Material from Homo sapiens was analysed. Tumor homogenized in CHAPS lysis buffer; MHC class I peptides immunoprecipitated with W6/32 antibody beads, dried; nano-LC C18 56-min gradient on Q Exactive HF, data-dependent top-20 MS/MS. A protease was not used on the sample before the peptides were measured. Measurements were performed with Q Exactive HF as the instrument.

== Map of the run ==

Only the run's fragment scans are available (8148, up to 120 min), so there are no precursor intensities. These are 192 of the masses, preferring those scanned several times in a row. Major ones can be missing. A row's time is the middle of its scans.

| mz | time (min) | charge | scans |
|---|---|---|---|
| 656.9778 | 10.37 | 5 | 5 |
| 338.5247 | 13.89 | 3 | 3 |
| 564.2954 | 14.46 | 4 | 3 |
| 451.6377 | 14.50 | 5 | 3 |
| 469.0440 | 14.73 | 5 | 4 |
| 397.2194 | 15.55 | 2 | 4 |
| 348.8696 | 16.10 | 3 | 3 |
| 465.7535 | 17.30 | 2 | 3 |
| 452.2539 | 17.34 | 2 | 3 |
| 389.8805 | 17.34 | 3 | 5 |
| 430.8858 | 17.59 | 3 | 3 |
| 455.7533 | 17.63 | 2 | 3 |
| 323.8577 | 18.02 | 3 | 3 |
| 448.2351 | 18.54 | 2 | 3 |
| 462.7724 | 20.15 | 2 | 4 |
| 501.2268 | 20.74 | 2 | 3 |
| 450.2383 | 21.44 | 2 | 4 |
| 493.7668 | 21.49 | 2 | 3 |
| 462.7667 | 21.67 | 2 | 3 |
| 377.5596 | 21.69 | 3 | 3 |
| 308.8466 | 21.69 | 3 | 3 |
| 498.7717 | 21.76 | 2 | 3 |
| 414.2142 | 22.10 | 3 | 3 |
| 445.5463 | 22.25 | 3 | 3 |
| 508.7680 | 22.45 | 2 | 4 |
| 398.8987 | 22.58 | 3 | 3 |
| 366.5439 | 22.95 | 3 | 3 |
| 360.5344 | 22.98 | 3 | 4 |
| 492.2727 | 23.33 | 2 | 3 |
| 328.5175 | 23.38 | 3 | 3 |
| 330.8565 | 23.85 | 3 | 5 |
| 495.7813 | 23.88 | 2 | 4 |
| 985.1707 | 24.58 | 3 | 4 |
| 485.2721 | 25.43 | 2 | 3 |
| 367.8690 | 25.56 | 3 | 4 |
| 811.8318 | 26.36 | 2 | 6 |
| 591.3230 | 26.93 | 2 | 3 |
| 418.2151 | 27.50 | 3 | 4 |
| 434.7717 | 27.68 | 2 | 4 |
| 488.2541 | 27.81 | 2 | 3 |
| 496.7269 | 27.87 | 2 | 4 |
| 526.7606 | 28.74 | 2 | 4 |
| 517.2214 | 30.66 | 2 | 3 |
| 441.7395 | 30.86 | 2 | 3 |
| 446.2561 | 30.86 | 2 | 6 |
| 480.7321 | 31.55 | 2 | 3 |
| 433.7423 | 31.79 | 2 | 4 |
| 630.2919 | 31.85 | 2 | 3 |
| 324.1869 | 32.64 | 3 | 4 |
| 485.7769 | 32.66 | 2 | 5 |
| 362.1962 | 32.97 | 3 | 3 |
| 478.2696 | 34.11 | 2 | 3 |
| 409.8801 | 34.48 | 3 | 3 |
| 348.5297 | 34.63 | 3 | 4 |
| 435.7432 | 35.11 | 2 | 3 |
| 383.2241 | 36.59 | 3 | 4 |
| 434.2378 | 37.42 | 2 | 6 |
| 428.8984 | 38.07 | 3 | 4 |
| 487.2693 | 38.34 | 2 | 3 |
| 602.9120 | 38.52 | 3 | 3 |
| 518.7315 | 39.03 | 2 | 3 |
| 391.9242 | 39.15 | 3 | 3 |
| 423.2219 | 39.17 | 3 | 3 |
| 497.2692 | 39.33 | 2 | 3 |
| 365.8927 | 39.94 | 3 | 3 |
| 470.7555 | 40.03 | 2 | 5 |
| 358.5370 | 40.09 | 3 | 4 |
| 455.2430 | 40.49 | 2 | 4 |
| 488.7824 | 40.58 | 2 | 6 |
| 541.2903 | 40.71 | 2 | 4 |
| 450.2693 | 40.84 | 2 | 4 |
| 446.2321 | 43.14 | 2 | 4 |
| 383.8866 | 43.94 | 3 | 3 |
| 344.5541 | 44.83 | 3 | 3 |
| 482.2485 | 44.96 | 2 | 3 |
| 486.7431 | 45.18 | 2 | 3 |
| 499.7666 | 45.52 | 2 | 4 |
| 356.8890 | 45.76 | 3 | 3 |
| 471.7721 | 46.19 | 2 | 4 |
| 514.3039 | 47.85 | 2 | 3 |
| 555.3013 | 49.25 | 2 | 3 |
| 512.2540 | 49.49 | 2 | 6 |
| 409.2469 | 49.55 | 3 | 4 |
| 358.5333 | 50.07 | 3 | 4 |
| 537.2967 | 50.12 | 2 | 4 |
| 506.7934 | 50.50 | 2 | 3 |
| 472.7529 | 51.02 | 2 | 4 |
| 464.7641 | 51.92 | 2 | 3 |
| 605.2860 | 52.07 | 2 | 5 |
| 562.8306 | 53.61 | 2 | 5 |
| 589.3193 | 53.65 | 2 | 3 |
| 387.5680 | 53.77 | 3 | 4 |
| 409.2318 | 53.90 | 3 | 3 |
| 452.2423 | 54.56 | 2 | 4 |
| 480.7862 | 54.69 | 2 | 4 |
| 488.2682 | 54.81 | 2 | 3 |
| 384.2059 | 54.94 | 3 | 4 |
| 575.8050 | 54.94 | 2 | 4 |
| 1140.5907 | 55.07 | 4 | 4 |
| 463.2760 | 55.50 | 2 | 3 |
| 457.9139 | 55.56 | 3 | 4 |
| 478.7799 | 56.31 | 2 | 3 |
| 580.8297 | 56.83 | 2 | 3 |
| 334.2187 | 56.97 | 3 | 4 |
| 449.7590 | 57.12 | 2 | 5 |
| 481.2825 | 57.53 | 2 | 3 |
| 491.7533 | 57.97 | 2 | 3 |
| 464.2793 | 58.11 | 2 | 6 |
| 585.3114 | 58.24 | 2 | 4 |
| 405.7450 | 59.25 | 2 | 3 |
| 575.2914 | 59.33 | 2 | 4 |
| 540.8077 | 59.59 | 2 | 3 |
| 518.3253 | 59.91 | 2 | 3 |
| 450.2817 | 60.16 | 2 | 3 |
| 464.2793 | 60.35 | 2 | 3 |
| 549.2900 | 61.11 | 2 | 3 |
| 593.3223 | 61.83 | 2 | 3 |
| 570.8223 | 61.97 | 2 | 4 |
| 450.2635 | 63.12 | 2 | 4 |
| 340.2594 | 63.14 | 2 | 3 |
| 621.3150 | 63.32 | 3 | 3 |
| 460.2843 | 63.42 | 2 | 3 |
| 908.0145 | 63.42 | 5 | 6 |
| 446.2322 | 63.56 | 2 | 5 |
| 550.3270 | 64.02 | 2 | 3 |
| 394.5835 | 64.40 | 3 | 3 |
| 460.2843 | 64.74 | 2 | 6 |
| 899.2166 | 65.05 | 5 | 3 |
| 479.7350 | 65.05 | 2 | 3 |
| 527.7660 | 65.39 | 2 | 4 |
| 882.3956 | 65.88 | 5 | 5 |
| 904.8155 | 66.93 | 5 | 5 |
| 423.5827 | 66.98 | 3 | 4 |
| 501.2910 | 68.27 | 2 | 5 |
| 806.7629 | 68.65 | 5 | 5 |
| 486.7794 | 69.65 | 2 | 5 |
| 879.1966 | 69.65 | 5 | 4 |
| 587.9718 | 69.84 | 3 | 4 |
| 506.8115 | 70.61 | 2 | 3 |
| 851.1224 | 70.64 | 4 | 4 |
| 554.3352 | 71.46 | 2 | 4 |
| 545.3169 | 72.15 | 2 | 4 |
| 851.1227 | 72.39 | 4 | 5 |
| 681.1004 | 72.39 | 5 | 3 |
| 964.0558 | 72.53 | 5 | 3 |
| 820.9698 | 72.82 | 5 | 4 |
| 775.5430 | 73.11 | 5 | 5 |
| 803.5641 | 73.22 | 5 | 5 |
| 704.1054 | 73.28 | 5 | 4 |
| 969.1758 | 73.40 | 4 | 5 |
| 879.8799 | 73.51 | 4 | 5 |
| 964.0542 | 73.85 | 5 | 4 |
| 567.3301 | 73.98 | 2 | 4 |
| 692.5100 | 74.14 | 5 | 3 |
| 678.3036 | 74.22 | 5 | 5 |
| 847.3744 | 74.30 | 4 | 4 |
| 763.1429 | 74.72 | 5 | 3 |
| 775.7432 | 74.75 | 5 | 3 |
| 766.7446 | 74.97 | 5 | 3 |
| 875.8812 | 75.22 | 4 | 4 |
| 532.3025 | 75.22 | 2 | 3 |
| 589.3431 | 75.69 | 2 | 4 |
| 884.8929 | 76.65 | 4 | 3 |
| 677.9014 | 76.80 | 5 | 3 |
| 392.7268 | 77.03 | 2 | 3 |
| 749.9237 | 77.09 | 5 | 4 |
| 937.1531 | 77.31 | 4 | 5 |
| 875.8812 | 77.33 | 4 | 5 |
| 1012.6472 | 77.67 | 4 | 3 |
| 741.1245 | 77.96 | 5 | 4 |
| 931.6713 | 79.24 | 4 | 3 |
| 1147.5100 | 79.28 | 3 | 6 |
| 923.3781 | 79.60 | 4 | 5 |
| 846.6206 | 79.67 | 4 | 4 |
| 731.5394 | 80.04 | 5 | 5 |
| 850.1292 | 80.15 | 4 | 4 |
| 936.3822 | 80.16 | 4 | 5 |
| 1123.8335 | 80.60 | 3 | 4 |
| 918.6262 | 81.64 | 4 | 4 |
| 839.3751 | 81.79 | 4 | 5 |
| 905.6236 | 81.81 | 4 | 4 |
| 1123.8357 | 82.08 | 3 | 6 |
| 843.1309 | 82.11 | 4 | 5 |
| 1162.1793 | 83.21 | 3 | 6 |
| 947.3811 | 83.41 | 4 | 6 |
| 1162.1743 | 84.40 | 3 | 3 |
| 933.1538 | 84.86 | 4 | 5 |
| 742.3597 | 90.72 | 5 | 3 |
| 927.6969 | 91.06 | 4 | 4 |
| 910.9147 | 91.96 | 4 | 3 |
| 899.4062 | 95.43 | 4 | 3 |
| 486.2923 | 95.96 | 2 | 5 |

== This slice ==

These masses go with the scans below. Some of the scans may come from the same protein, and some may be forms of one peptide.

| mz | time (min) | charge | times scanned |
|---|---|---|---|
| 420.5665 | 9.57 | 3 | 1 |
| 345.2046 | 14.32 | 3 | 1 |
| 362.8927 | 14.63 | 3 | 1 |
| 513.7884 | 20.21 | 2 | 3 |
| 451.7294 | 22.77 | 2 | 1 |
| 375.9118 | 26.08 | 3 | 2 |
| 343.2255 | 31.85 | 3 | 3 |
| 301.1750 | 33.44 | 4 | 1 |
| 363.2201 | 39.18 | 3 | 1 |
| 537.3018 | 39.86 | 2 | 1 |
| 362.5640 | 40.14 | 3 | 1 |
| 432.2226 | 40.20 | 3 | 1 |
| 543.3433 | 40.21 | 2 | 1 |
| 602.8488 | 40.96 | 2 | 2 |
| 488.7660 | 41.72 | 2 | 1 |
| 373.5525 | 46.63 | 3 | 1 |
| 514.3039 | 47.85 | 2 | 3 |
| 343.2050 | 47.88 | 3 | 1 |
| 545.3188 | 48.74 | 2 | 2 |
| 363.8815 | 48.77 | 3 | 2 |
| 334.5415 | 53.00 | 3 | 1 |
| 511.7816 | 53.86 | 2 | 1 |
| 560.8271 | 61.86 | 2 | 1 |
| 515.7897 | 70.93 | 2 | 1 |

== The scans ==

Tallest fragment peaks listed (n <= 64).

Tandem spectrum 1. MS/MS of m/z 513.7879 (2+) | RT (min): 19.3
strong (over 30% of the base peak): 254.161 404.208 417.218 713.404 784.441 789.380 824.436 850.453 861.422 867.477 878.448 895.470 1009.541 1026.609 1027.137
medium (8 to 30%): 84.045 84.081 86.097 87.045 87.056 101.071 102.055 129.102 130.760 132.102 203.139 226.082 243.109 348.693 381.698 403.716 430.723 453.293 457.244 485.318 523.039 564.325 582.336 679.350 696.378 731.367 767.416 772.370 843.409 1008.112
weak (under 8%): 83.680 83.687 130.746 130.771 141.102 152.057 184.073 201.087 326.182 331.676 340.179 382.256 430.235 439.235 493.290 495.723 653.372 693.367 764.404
Peak assignments:
132.10 → y1
203.14 → y2
254.16 → b2
382.26 → b3
453.29 → b4
582.34 → b5
696.38 → b6
348.69 → b6 2+
824.44 → b7
895.47 → b8
564.33 → b5-H2O
679.35 → b6-NH3
340.18 → b6-NH3 2+
403.72 → b7-H2O 2+
404.21 → b7-NH3 2+
878.45 → b8-NH3
439.24 → b8-H2O 2+
867.48 → a8
84.05 → Imm-E-H2O
84.08 → Imm-K-NH3
86.10 → Imm-L/I
87.06 → Imm-N
101.07 → Imm-Q
102.06 → Imm-E
Peptide: RPKAENQAL 99%

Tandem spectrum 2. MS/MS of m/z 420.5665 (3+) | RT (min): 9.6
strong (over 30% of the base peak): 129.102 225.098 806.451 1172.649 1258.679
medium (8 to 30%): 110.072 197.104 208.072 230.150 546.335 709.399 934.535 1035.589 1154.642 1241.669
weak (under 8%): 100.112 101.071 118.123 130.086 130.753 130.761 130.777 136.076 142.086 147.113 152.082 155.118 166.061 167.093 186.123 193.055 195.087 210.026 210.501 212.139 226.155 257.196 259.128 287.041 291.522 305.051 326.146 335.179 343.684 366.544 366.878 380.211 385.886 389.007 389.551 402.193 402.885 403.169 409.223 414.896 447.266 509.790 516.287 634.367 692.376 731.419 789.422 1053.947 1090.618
Peak assignments:
447.27 → y4
546.34 → y5
709.40 → y6
806.45 → y7
934.54 → y8
1035.59 → y9
1172.65 → y10
225.10 → b2
326.15 → b3
186.12 → y2-H2O
692.38 → y6-NH3
789.42 → y7-NH3
509.79 → y9-NH3 2+
1154.64 → y10-H2O
197.10 → a2
414.90 → prec-NH3 3+
212.14 → TK-H2O internal
226.16 → KP internal
230.15 → TK internal
731.42 → PYVRSK internal
110.07 → Imm-H
136.08 → Imm-Y
Peptide: SHTKPYVRSKG 99%

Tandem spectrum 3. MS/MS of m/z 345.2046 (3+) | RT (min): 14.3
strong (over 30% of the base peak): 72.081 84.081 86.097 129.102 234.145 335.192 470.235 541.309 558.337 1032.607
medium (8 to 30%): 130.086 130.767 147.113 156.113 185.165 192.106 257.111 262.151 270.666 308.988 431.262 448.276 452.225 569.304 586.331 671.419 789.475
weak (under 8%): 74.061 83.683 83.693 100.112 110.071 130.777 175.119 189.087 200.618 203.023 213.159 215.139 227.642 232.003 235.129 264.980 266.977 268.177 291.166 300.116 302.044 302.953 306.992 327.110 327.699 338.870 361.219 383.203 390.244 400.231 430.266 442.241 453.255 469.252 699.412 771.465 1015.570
Peak assignments:
147.11 → y1
74.06 → y1 2+
234.15 → y2
335.19 → y3
448.28 → y4
453.26 → y8 2+
400.23 → b3
200.62 → b3 2+
586.33 → b5
699.41 → b6
129.10 → y1-H2O
130.09 → y1-NH3
430.27 → y4-H2O
268.18 → b2-NH3
383.20 → b3-NH3
192.11 → b3-NH3 2+
469.25 → b4-H2O
470.24 → b4-NH3
235.13 → b4-H2O 2+
569.30 → b5-NH3
558.34 → a5
671.42 → a6
185.17 → VL-CO internal
189.09 → TS internal
213.16 → VL internal
215.14 → LT internal
72.08 → Imm-V
84.08 → Imm-K-NH3
86.10 → Imm-L/I
Peptide: KRDSVLTSK 99%

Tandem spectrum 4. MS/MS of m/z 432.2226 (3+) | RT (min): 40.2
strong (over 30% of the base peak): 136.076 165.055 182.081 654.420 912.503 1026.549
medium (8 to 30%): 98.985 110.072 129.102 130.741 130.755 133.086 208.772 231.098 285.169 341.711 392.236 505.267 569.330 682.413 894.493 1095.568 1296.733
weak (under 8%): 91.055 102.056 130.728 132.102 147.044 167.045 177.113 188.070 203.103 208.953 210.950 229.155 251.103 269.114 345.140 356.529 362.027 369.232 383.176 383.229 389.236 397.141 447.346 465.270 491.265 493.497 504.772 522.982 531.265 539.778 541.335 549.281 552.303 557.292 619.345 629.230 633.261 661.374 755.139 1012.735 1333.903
Peak assignments:
182.08 → y1
269.11 → y2
569.33 → b4
285.17 → b4 2+
682.41 → b5
341.71 → b5 2+
392.24 → b6 2+
912.50 → b7
1026.55 → b8
557.29 → b9 2+
251.10 → y2-H2O
552.30 → b4-NH3
383.23 → b6-H2O 2+
894.49 → b7-H2O
504.77 → b8-H2O 2+
505.27 → b8-NH3 2+
1095.57 → b9-H2O
541.34 → a4
654.42 → a5
203.10 → TE-CO internal
231.10 → TE internal
345.14 → TEN internal
102.06 → Imm-E
110.07 → Imm-H
136.08 → Imm-Y
Peptide: KRFHITENSY 99%

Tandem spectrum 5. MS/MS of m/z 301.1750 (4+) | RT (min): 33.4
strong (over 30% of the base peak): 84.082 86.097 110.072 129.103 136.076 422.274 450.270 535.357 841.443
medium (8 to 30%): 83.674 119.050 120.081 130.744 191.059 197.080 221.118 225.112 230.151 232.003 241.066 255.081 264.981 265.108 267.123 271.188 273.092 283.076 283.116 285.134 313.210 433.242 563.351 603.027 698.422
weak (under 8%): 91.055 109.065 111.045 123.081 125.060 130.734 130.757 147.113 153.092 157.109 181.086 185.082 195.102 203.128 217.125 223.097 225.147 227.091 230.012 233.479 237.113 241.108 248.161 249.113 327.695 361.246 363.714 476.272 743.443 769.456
Peak assignments:
361.25 → y3
476.27 → y4
313.21 → b2
157.11 → b2 2+
450.27 → b3
563.35 → b4
363.71 → b5 2+
841.44 → b6
433.24 → b3-NH3
217.13 → b3-NH3 2+
422.27 → a3
535.36 → a4
230.15 → TK internal
84.08 → Imm-K-NH3
86.10 → Imm-L/I
110.07 → Imm-H
136.08 → Imm-Y
Peptide: RRHIYDTKL 98%

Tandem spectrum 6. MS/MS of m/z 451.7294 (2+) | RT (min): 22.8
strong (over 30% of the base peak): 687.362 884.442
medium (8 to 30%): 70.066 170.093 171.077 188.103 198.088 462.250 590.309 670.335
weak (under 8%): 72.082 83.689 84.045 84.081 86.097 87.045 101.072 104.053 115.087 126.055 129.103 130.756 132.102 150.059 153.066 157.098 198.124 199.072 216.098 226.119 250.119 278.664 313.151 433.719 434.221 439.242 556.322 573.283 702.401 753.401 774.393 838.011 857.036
Peak assignments:
150.06 → y1
462.25 → y4
590.31 → y5
687.36 → y6
774.39 → y7
216.10 → b2
313.15 → b3
753.40 → b7
573.28 → y5-NH3
670.34 → y6-NH3
198.09 → b2-H2O
199.07 → b2-NH3
101.07 → a1
188.10 → a2
198.12 → PQ-CO internal
226.12 → PQ internal
439.24 → PQGR internal
70.07 → Imm-P
72.08 → Imm-V
84.05 → Imm-Q-NH3
104.05 → Imm-M
Peptide: QSPQGRVM 99%

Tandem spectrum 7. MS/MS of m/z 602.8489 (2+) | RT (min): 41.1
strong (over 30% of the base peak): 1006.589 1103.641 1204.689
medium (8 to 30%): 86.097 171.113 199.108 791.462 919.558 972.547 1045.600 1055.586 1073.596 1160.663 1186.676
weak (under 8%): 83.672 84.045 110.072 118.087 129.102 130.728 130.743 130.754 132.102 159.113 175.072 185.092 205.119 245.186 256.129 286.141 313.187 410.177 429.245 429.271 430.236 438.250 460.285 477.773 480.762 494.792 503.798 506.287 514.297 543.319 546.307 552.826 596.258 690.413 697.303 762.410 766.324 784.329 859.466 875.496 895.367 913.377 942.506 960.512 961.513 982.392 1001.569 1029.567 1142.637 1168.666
Peak assignments:
132.10 → y1
245.19 → y2
690.41 → y6
791.46 → y7
919.56 → y8
460.29 → y8 2+
1006.59 → y9
503.80 → y9 2+
1103.64 → y10
199.11 → b2
286.14 → b3
859.47 → b8
430.24 → b8 2+
960.51 → b9
480.76 → b9 2+
1073.60 → b10
494.79 → y9-H2O 2+
543.32 → y10-H2O 2+
942.51 → b9-H2O
1055.59 → b10-H2O
171.11 → a2
1045.60 → a10
1204.69 → prec
185.09 → PS internal
313.19 → PSK internal
86.10 → Imm-L/I
961.51 → b9 iso1
Peptide: TPSKTRTSTLL 99%

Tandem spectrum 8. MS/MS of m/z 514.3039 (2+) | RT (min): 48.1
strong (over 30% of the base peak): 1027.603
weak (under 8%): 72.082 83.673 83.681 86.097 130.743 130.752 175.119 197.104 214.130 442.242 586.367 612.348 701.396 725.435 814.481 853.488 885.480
Peak assignments:
175.12 → y1
586.37 → y5
701.40 → y6
814.48 → y7
214.13 → b2
442.24 → b4
612.35 → b6
725.44 → b7
853.49 → b8
197.10 → b2-NH3
1027.60 → prec
72.08 → Imm-V
86.10 → Imm-L/I
Peptide: GRLDAVLQR 99%

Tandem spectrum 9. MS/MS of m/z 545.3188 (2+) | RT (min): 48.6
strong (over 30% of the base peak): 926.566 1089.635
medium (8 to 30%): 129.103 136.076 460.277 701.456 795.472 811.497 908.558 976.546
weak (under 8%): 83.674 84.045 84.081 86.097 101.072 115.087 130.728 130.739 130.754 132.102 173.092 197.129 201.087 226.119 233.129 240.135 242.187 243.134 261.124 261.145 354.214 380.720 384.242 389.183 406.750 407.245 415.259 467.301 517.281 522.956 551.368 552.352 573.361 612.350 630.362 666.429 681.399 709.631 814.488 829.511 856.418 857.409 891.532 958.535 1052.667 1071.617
Peak assignments:
132.10 → y1
261.15 → y2
460.28 → y4
573.36 → y5
701.46 → y6
829.51 → y7
415.26 → y7 2+
926.57 → y8
261.12 → b2
389.18 → b3
517.28 → b4
630.36 → b5
958.54 → b8
243.13 → y2-H2O
406.75 → y7-NH3 2+
908.56 → y8-H2O
612.35 → b5-H2O
233.13 → a2
1089.64 → prec
173.09 → AE-CO internal
201.09 → AE internal
226.12 → PQ internal
242.19 → KI internal
354.21 → PQK internal
467.30 → PQKI internal
666.43 → PQKIKA internal
84.05 → Imm-E-H2O
84.08 → Imm-K-NH3
86.10 → Imm-L/I
101.07 → Imm-Q
136.08 → Imm-Y
Peptide: YPQKIKAEL 99%

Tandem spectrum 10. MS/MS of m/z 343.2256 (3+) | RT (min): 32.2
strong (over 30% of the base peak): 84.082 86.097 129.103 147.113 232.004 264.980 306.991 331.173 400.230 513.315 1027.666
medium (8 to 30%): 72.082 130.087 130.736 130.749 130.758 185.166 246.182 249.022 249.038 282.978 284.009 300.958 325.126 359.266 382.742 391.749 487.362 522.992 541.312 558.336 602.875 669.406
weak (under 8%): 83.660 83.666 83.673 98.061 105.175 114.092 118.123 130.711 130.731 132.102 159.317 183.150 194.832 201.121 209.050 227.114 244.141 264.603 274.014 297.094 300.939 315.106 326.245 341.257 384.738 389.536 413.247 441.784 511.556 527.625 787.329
Peak assignments:
147.11 → y1
246.18 → y2
359.27 → y3
487.36 → y4
244.14 → b2
331.17 → b3
541.31 → b5
669.41 → b6
391.75 → b7 2+
129.10 → y1-H2O
130.09 → y1-NH3
341.26 → y3-H2O
227.11 → b2-NH3
382.74 → b7-H2O 2+
513.32 → a5
1027.67 → prec
72.08 → Imm-V
84.08 → Imm-K-NH3
86.10 → Imm-L/I
Peptide: SRSPLKIVK 99%

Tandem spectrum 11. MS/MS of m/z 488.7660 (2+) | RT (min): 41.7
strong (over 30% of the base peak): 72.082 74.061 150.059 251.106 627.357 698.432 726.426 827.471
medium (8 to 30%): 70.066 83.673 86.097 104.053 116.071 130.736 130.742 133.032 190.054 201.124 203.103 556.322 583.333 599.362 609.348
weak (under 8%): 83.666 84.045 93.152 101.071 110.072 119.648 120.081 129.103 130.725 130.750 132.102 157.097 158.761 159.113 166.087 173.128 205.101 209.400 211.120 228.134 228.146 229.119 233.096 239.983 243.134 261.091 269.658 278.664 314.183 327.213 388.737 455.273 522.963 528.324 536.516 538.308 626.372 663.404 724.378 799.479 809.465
Peak assignments:
150.06 → y1
251.11 → y2
228.15 → b2
327.21 → b3
455.27 → b4
556.32 → b5
278.66 → b5 2+
627.36 → b6
314.18 → b6 2+
726.43 → b7
827.47 → b8
233.10 → y2-H2O
211.12 → b2-NH3
538.31 → b5-H2O
269.66 → b5-H2O 2+
609.35 → b6-H2O
809.47 → b8-H2O
528.32 → a5
599.36 → a6
698.43 → a7
799.48 → a8
173.13 → VT-CO internal
201.12 → VT internal
228.13 → VQ internal
72.08 → Imm-V
74.06 → Imm-T
84.05 → Imm-Q-NH3
101.07 → Imm-Q
104.05 → Imm-M
Peptide: ARVQTAVTM 99%

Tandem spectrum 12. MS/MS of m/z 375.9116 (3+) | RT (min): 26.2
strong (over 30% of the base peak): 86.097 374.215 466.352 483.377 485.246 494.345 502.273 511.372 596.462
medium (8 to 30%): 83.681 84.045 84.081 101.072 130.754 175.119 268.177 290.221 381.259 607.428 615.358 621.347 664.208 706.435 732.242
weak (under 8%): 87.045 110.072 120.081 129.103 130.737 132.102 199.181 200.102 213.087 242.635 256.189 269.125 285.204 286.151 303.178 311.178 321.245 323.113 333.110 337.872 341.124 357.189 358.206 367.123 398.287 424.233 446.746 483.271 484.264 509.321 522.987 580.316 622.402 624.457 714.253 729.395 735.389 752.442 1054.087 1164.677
Peak assignments:
175.12 → y1
303.18 → y2
374.22 → y3
502.27 → y4
615.36 → y5
285.20 → b2
398.29 → b3
511.37 → b4
256.19 → b4 2+
624.46 → b5
286.15 → y2-NH3
357.19 → y3-NH3
484.26 → y4-H2O
485.25 → y4-NH3
268.18 → b2-NH3
381.26 → b3-NH3
494.35 → b4-NH3
607.43 → b5-NH3
483.38 → a4
596.46 → a5
200.10 → QA internal
84.05 → Imm-Q-NH3
84.08 → Imm-K-NH3
86.10 → Imm-L/I
101.07 → Imm-Q
Peptide: KRILIQAQR 99%

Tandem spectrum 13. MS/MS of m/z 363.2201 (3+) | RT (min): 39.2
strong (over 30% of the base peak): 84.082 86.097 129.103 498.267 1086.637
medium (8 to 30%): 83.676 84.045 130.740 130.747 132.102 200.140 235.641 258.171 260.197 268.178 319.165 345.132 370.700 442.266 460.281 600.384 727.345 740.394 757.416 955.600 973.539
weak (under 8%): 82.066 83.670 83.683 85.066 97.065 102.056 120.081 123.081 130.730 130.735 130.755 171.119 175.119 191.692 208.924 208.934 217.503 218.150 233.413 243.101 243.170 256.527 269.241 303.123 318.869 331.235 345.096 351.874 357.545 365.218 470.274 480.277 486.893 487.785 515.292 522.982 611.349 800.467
Peak assignments:
132.10 → y1
260.20 → y2
331.24 → y3
460.28 → y4
480.28 → y8 2+
515.29 → b4
757.42 → b6
243.17 → y2-NH3
442.27 → y4-H2O
268.18 → b2-NH3
498.27 → b4-NH3
611.35 → b5-NH3
740.39 → b6-NH3
370.70 → b6-NH3 2+
470.27 → b8-NH3 2+
357.55 → prec-NH3 3+
84.05 → Imm-E-H2O
84.08 → Imm-K-NH3
86.10 → Imm-L/I
102.06 → Imm-E
Peptide: KRTELEAKL 99%

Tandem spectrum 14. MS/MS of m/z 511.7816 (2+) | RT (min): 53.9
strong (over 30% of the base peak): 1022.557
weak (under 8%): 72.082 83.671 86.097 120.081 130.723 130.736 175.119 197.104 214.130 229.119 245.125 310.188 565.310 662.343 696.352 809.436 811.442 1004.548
Peak assignments:
175.12 → y1
565.31 → y5
696.35 → y6
809.44 → y7
214.13 → b2
662.34 → b6
245.13 → y2-NH3
197.10 → b2-NH3
310.19 → b3-NH3
1022.56 → prec
72.08 → Imm-V
86.10 → Imm-L/I
120.08 → Imm-F
Peptide: GRIMGFVSR 99%

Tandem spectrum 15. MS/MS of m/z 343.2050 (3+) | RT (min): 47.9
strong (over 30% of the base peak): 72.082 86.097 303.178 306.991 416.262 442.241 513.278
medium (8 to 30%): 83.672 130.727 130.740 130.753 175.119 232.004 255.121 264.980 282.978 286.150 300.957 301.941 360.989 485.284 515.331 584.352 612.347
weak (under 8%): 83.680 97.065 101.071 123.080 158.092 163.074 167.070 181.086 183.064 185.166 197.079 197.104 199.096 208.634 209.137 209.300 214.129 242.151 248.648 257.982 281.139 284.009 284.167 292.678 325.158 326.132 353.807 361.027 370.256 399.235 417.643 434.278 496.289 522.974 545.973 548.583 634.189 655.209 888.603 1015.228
The same neutral mass as scan 8, in a different charge state and at about the same time. The peaks in common include scan 8's b2, b4, b6 and y1.
Peak assignments:
175.12 → y1
303.18 → y2
416.26 → y3
208.63 → y3 2+
515.33 → y4
214.13 → b2
442.24 → b4
513.28 → b5
612.35 → b6
158.09 → y1-NH3
286.15 → y2-NH3
399.24 → y3-NH3
197.10 → b2-NH3
485.28 → a5
584.35 → a6
242.15 → LQ internal
72.08 → Imm-V
86.10 → Imm-L/I
101.07 → Imm-Q
Peptide: GRLDAVLQR 99%

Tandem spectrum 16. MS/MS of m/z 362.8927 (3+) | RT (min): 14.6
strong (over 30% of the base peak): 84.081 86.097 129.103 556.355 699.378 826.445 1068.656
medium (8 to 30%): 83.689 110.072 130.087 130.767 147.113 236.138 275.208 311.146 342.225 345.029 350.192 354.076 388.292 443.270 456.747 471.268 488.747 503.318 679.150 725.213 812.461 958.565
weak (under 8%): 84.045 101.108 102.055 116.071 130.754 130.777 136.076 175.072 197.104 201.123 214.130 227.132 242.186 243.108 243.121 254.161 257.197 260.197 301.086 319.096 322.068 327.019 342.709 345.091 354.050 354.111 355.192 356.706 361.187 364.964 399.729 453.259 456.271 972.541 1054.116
Peak assignments:
147.11 → y1
275.21 → y2
388.29 → y3
503.32 → y4
214.13 → b2
342.23 → b3
471.27 → b4
236.14 → b4 2+
699.38 → b6
350.19 → b6 2+
812.46 → b7
129.10 → y1-H2O
130.09 → y1-NH3
257.20 → y2-H2O
197.10 → b2-NH3
453.26 → b4-H2O
227.13 → b4-H2O 2+
443.27 → a4
84.05 → Imm-E-H2O
84.08 → Imm-K-NH3
86.10 → Imm-L/I
101.11 → Imm-K
102.06 → Imm-E
Peptide: GRKEIDIKK 99%

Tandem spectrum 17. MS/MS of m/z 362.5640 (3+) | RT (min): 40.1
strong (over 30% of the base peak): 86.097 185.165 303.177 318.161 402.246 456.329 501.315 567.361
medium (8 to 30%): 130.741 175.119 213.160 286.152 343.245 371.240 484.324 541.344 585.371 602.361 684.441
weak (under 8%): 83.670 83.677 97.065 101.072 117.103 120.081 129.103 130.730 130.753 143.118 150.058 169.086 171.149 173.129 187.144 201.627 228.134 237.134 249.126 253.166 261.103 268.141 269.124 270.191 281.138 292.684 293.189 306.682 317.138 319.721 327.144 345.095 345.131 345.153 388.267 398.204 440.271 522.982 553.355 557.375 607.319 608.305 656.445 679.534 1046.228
Peak assignments:
175.12 → y1
303.18 → y2
402.25 → y3
201.63 → y3 2+
501.32 → y4
602.36 → y5
270.19 → b2
371.24 → b3
484.32 → b4
585.37 → b5
293.19 → b5 2+
684.44 → b6
286.15 → y2-NH3
253.17 → b2-NH3
567.36 → b5-H2O
343.25 → a3
456.33 → a4
557.38 → a5
656.45 → a6
228.13 → VQ internal
86.10 → Imm-L/I
101.07 → Imm-Q
Peptide: IRTITVVQR 99%

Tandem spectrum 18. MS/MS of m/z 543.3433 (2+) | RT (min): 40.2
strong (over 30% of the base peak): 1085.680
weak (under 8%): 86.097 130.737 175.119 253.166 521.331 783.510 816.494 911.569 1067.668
Peak assignments:
175.12 → y1
816.49 → y7
783.51 → b7
911.57 → b8
253.17 → b2-NH3
1085.68 → prec
86.10 → Imm-L/I
Peptide: IRTITVVQR 90%

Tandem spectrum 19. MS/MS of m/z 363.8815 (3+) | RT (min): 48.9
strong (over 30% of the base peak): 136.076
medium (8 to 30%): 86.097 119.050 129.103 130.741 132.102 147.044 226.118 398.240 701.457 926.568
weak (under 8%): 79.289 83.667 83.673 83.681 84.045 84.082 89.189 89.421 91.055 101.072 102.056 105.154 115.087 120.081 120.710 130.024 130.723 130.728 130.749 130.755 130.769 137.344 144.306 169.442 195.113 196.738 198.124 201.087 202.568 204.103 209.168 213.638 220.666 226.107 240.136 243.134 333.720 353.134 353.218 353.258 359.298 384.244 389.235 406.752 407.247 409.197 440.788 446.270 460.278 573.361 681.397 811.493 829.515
Same neutral mass as scan 9, in a different charge state and at about the same time. The peaks in common include scan 9's y1, y4, y5, y6, y7 and y8.
Peak assignments:
132.10 → y1
460.28 → y4
573.36 → y5
701.46 → y6
829.52 → y7
926.57 → y8
243.13 → y2-H2O
406.75 → y7-NH3 2+
198.12 → PQ-CO internal
201.09 → AE internal
226.12 → PQ internal
84.05 → Imm-E-H2O
84.08 → Imm-K-NH3
86.10 → Imm-L/I
101.07 → Imm-Q
102.06 → Imm-E
136.08 → Imm-Y
Peptide: YPQKIKAEL 99%

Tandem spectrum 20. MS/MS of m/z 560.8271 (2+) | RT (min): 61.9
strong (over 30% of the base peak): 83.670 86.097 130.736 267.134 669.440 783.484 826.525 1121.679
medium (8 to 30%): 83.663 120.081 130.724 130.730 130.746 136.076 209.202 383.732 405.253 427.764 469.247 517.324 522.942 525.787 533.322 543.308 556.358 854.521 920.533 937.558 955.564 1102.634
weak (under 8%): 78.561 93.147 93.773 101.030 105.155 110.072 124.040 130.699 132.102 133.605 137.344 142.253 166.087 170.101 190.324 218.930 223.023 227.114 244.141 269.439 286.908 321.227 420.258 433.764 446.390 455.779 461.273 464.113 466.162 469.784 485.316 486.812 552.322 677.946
Peak assignments:
166.09 → y1
267.13 → y2
244.14 → b2
485.32 → b4
556.36 → b5
669.44 → b6
783.48 → b7
854.52 → b8
427.76 → b8 2+
955.56 → b9
227.11 → b2-NH3
383.73 → b7-NH3 2+
937.56 → b9-H2O
826.53 → a8
86.10 → Imm-L/I
120.08 → Imm-F
Peptide: SRLKALNATF 99%

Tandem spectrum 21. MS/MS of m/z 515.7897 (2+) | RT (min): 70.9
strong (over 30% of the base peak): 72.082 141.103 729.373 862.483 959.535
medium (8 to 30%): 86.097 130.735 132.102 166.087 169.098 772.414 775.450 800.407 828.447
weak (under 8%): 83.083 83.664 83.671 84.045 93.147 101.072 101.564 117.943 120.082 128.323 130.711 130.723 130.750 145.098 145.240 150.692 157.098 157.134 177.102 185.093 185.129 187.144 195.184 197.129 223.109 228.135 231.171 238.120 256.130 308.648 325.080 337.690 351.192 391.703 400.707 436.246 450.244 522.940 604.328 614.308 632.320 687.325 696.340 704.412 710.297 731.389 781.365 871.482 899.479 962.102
Peak assignments:
132.10 → y1
231.17 → y2
704.41 → y6
775.45 → y7
862.48 → y8
959.54 → y9
169.10 → b2
256.13 → b3
687.33 → b7
800.41 → b8
400.71 → b8 2+
899.48 → b9
450.24 → b9 2+
238.12 → b3-H2O
391.70 → b8-H2O 2+
141.10 → a2
228.14 → a3
772.41 → a8
871.48 → a9
157.10 → PS-CO internal
185.09 → PS internal
72.08 → Imm-V
86.10 → Imm-L/I
Peptide: APSACRTLVL 99%

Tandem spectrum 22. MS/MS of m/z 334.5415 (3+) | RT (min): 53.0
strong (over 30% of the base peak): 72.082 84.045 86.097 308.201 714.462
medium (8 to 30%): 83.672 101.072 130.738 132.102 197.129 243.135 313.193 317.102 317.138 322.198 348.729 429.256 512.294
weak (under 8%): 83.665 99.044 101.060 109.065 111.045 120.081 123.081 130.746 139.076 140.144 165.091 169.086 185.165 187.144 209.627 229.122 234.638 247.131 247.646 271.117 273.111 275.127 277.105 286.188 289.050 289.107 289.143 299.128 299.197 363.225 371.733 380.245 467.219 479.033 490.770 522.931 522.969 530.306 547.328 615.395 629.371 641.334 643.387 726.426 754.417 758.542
Peak assignments:
132.10 → y1
429.26 → b4
530.31 → b5
643.39 → b6
322.20 → b6 2+
371.73 → b7 2+
243.14 → y2-NH3
512.29 → b5-H2O
313.19 → b6-H2O 2+
363.23 → b7-NH3 2+
615.40 → a6
72.08 → Imm-V
84.05 → Imm-Q-NH3
86.10 → Imm-L/I
101.07 → Imm-Q
Peptide: GRSKTIVQL 99%

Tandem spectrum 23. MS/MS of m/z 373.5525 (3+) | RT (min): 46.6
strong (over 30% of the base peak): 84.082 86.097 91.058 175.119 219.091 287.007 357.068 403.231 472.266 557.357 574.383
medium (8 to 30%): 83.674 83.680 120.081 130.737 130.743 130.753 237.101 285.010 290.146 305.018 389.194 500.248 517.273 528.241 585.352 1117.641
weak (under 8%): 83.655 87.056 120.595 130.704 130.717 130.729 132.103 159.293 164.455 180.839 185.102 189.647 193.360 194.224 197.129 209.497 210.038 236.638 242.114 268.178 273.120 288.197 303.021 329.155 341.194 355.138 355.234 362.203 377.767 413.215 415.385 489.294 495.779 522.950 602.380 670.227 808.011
Peak assignments:
175.12 → y1
290.15 → y2
403.23 → y3
517.27 → y4
495.78 → y8 2+
489.29 → b4
602.38 → b5
273.12 → y2-NH3
500.25 → y4-NH3
268.18 → b2-NH3
472.27 → b4-NH3
236.64 → b4-NH3 2+
585.35 → b5-NH3
574.38 → a5
84.08 → Imm-K-NH3
86.10 → Imm-L/I
87.06 → Imm-N
120.08 → Imm-F
Peptide: KRFGLNIDR 99%

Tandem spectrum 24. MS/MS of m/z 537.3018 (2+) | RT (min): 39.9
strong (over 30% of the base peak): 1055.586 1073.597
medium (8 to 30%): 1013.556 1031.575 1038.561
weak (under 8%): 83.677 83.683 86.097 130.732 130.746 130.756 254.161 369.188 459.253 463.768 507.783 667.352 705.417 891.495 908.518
Peak assignments:
705.42 → y6
459.25 → y8 2+
254.16 → b2
369.19 → b3
908.52 → b8
891.50 → b8-NH3
1073.60 → prec
86.10 → Imm-L/I
Peptide: RPDRGRLGF 90%

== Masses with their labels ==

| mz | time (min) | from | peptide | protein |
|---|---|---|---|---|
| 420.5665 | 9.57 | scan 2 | SHTKPYVRSKG | RPL18 |
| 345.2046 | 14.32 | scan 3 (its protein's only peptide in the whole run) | KRDSVLTSK | DNAJC8 (rests on one peptide) |
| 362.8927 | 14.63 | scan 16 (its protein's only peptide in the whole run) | GRKEIDIKK | CCT3 (rests on one peptide) |
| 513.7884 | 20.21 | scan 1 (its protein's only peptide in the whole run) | RPKAENQAL | ZNF512B (rests on one peptide) |
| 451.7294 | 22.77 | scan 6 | QSPQGRVM | PCBP1 |
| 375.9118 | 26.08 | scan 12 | KRILIQAQR | STAT2 |
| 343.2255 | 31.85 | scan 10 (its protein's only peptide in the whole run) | SRSPLKIVK | EPB41L3 (rests on one peptide) |
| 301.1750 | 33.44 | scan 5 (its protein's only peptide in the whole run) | RRHIYDTKL | CNN2 (rests on one peptide) |
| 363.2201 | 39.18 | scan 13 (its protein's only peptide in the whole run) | KRTELEAKL | CYTIP (rests on one peptide) |
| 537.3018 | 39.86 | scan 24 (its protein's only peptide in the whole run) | RPDRGRLGF | TAGLN (rests on one peptide) |
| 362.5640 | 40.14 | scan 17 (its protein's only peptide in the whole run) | IRTITVVQR | RBM22 (rests on one peptide) |
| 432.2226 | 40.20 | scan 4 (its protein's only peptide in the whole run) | KRFHITENSY | ZNF100 (rests on one peptide) |
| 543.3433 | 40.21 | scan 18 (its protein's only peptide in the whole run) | IRTITVVQR | RBM22 (rests on one peptide) |
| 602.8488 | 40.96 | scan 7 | TPSKTRTSTLL | MUC5B |
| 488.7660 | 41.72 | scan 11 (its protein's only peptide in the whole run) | ARVQTAVTM | CHMP1B (rests on one peptide) |
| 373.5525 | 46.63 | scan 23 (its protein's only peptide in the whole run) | KRFGLNIDR | NDUFS5 (rests on one peptide) |
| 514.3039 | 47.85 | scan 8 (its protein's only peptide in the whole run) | GRLDAVLQR | PML (rests on one peptide) |
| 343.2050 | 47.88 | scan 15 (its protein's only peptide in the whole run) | GRLDAVLQR | PML (rests on one peptide) |
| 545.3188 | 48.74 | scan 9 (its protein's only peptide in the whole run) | YPQKIKAEL | RIN2 (rests on one peptide) |
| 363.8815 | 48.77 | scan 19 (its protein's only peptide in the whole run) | YPQKIKAEL | RIN2 (rests on one peptide) |
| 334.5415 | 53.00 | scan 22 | GRSKTIVQL | MACF1 |
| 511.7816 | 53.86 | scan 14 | GRIMGFVSR | STAT2 |
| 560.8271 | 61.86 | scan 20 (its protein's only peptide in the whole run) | SRLKALNATF | SNX4 (rests on one peptide) |
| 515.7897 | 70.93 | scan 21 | APSACRTLVL | MUC5B |

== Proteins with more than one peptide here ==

- Scans 7 and 21: 2 peptides of Mucin-5B (MUC5B, Q9HC84). These scans cover residues 3-12 and 2287-2297 of its 5762 residues.
- Scans 12 and 14: 2 peptides of Signal transducer and activator of transcription 2 (STAT2, P52630). These scans cover residues 116-124 and 575-583 of its 851 residues.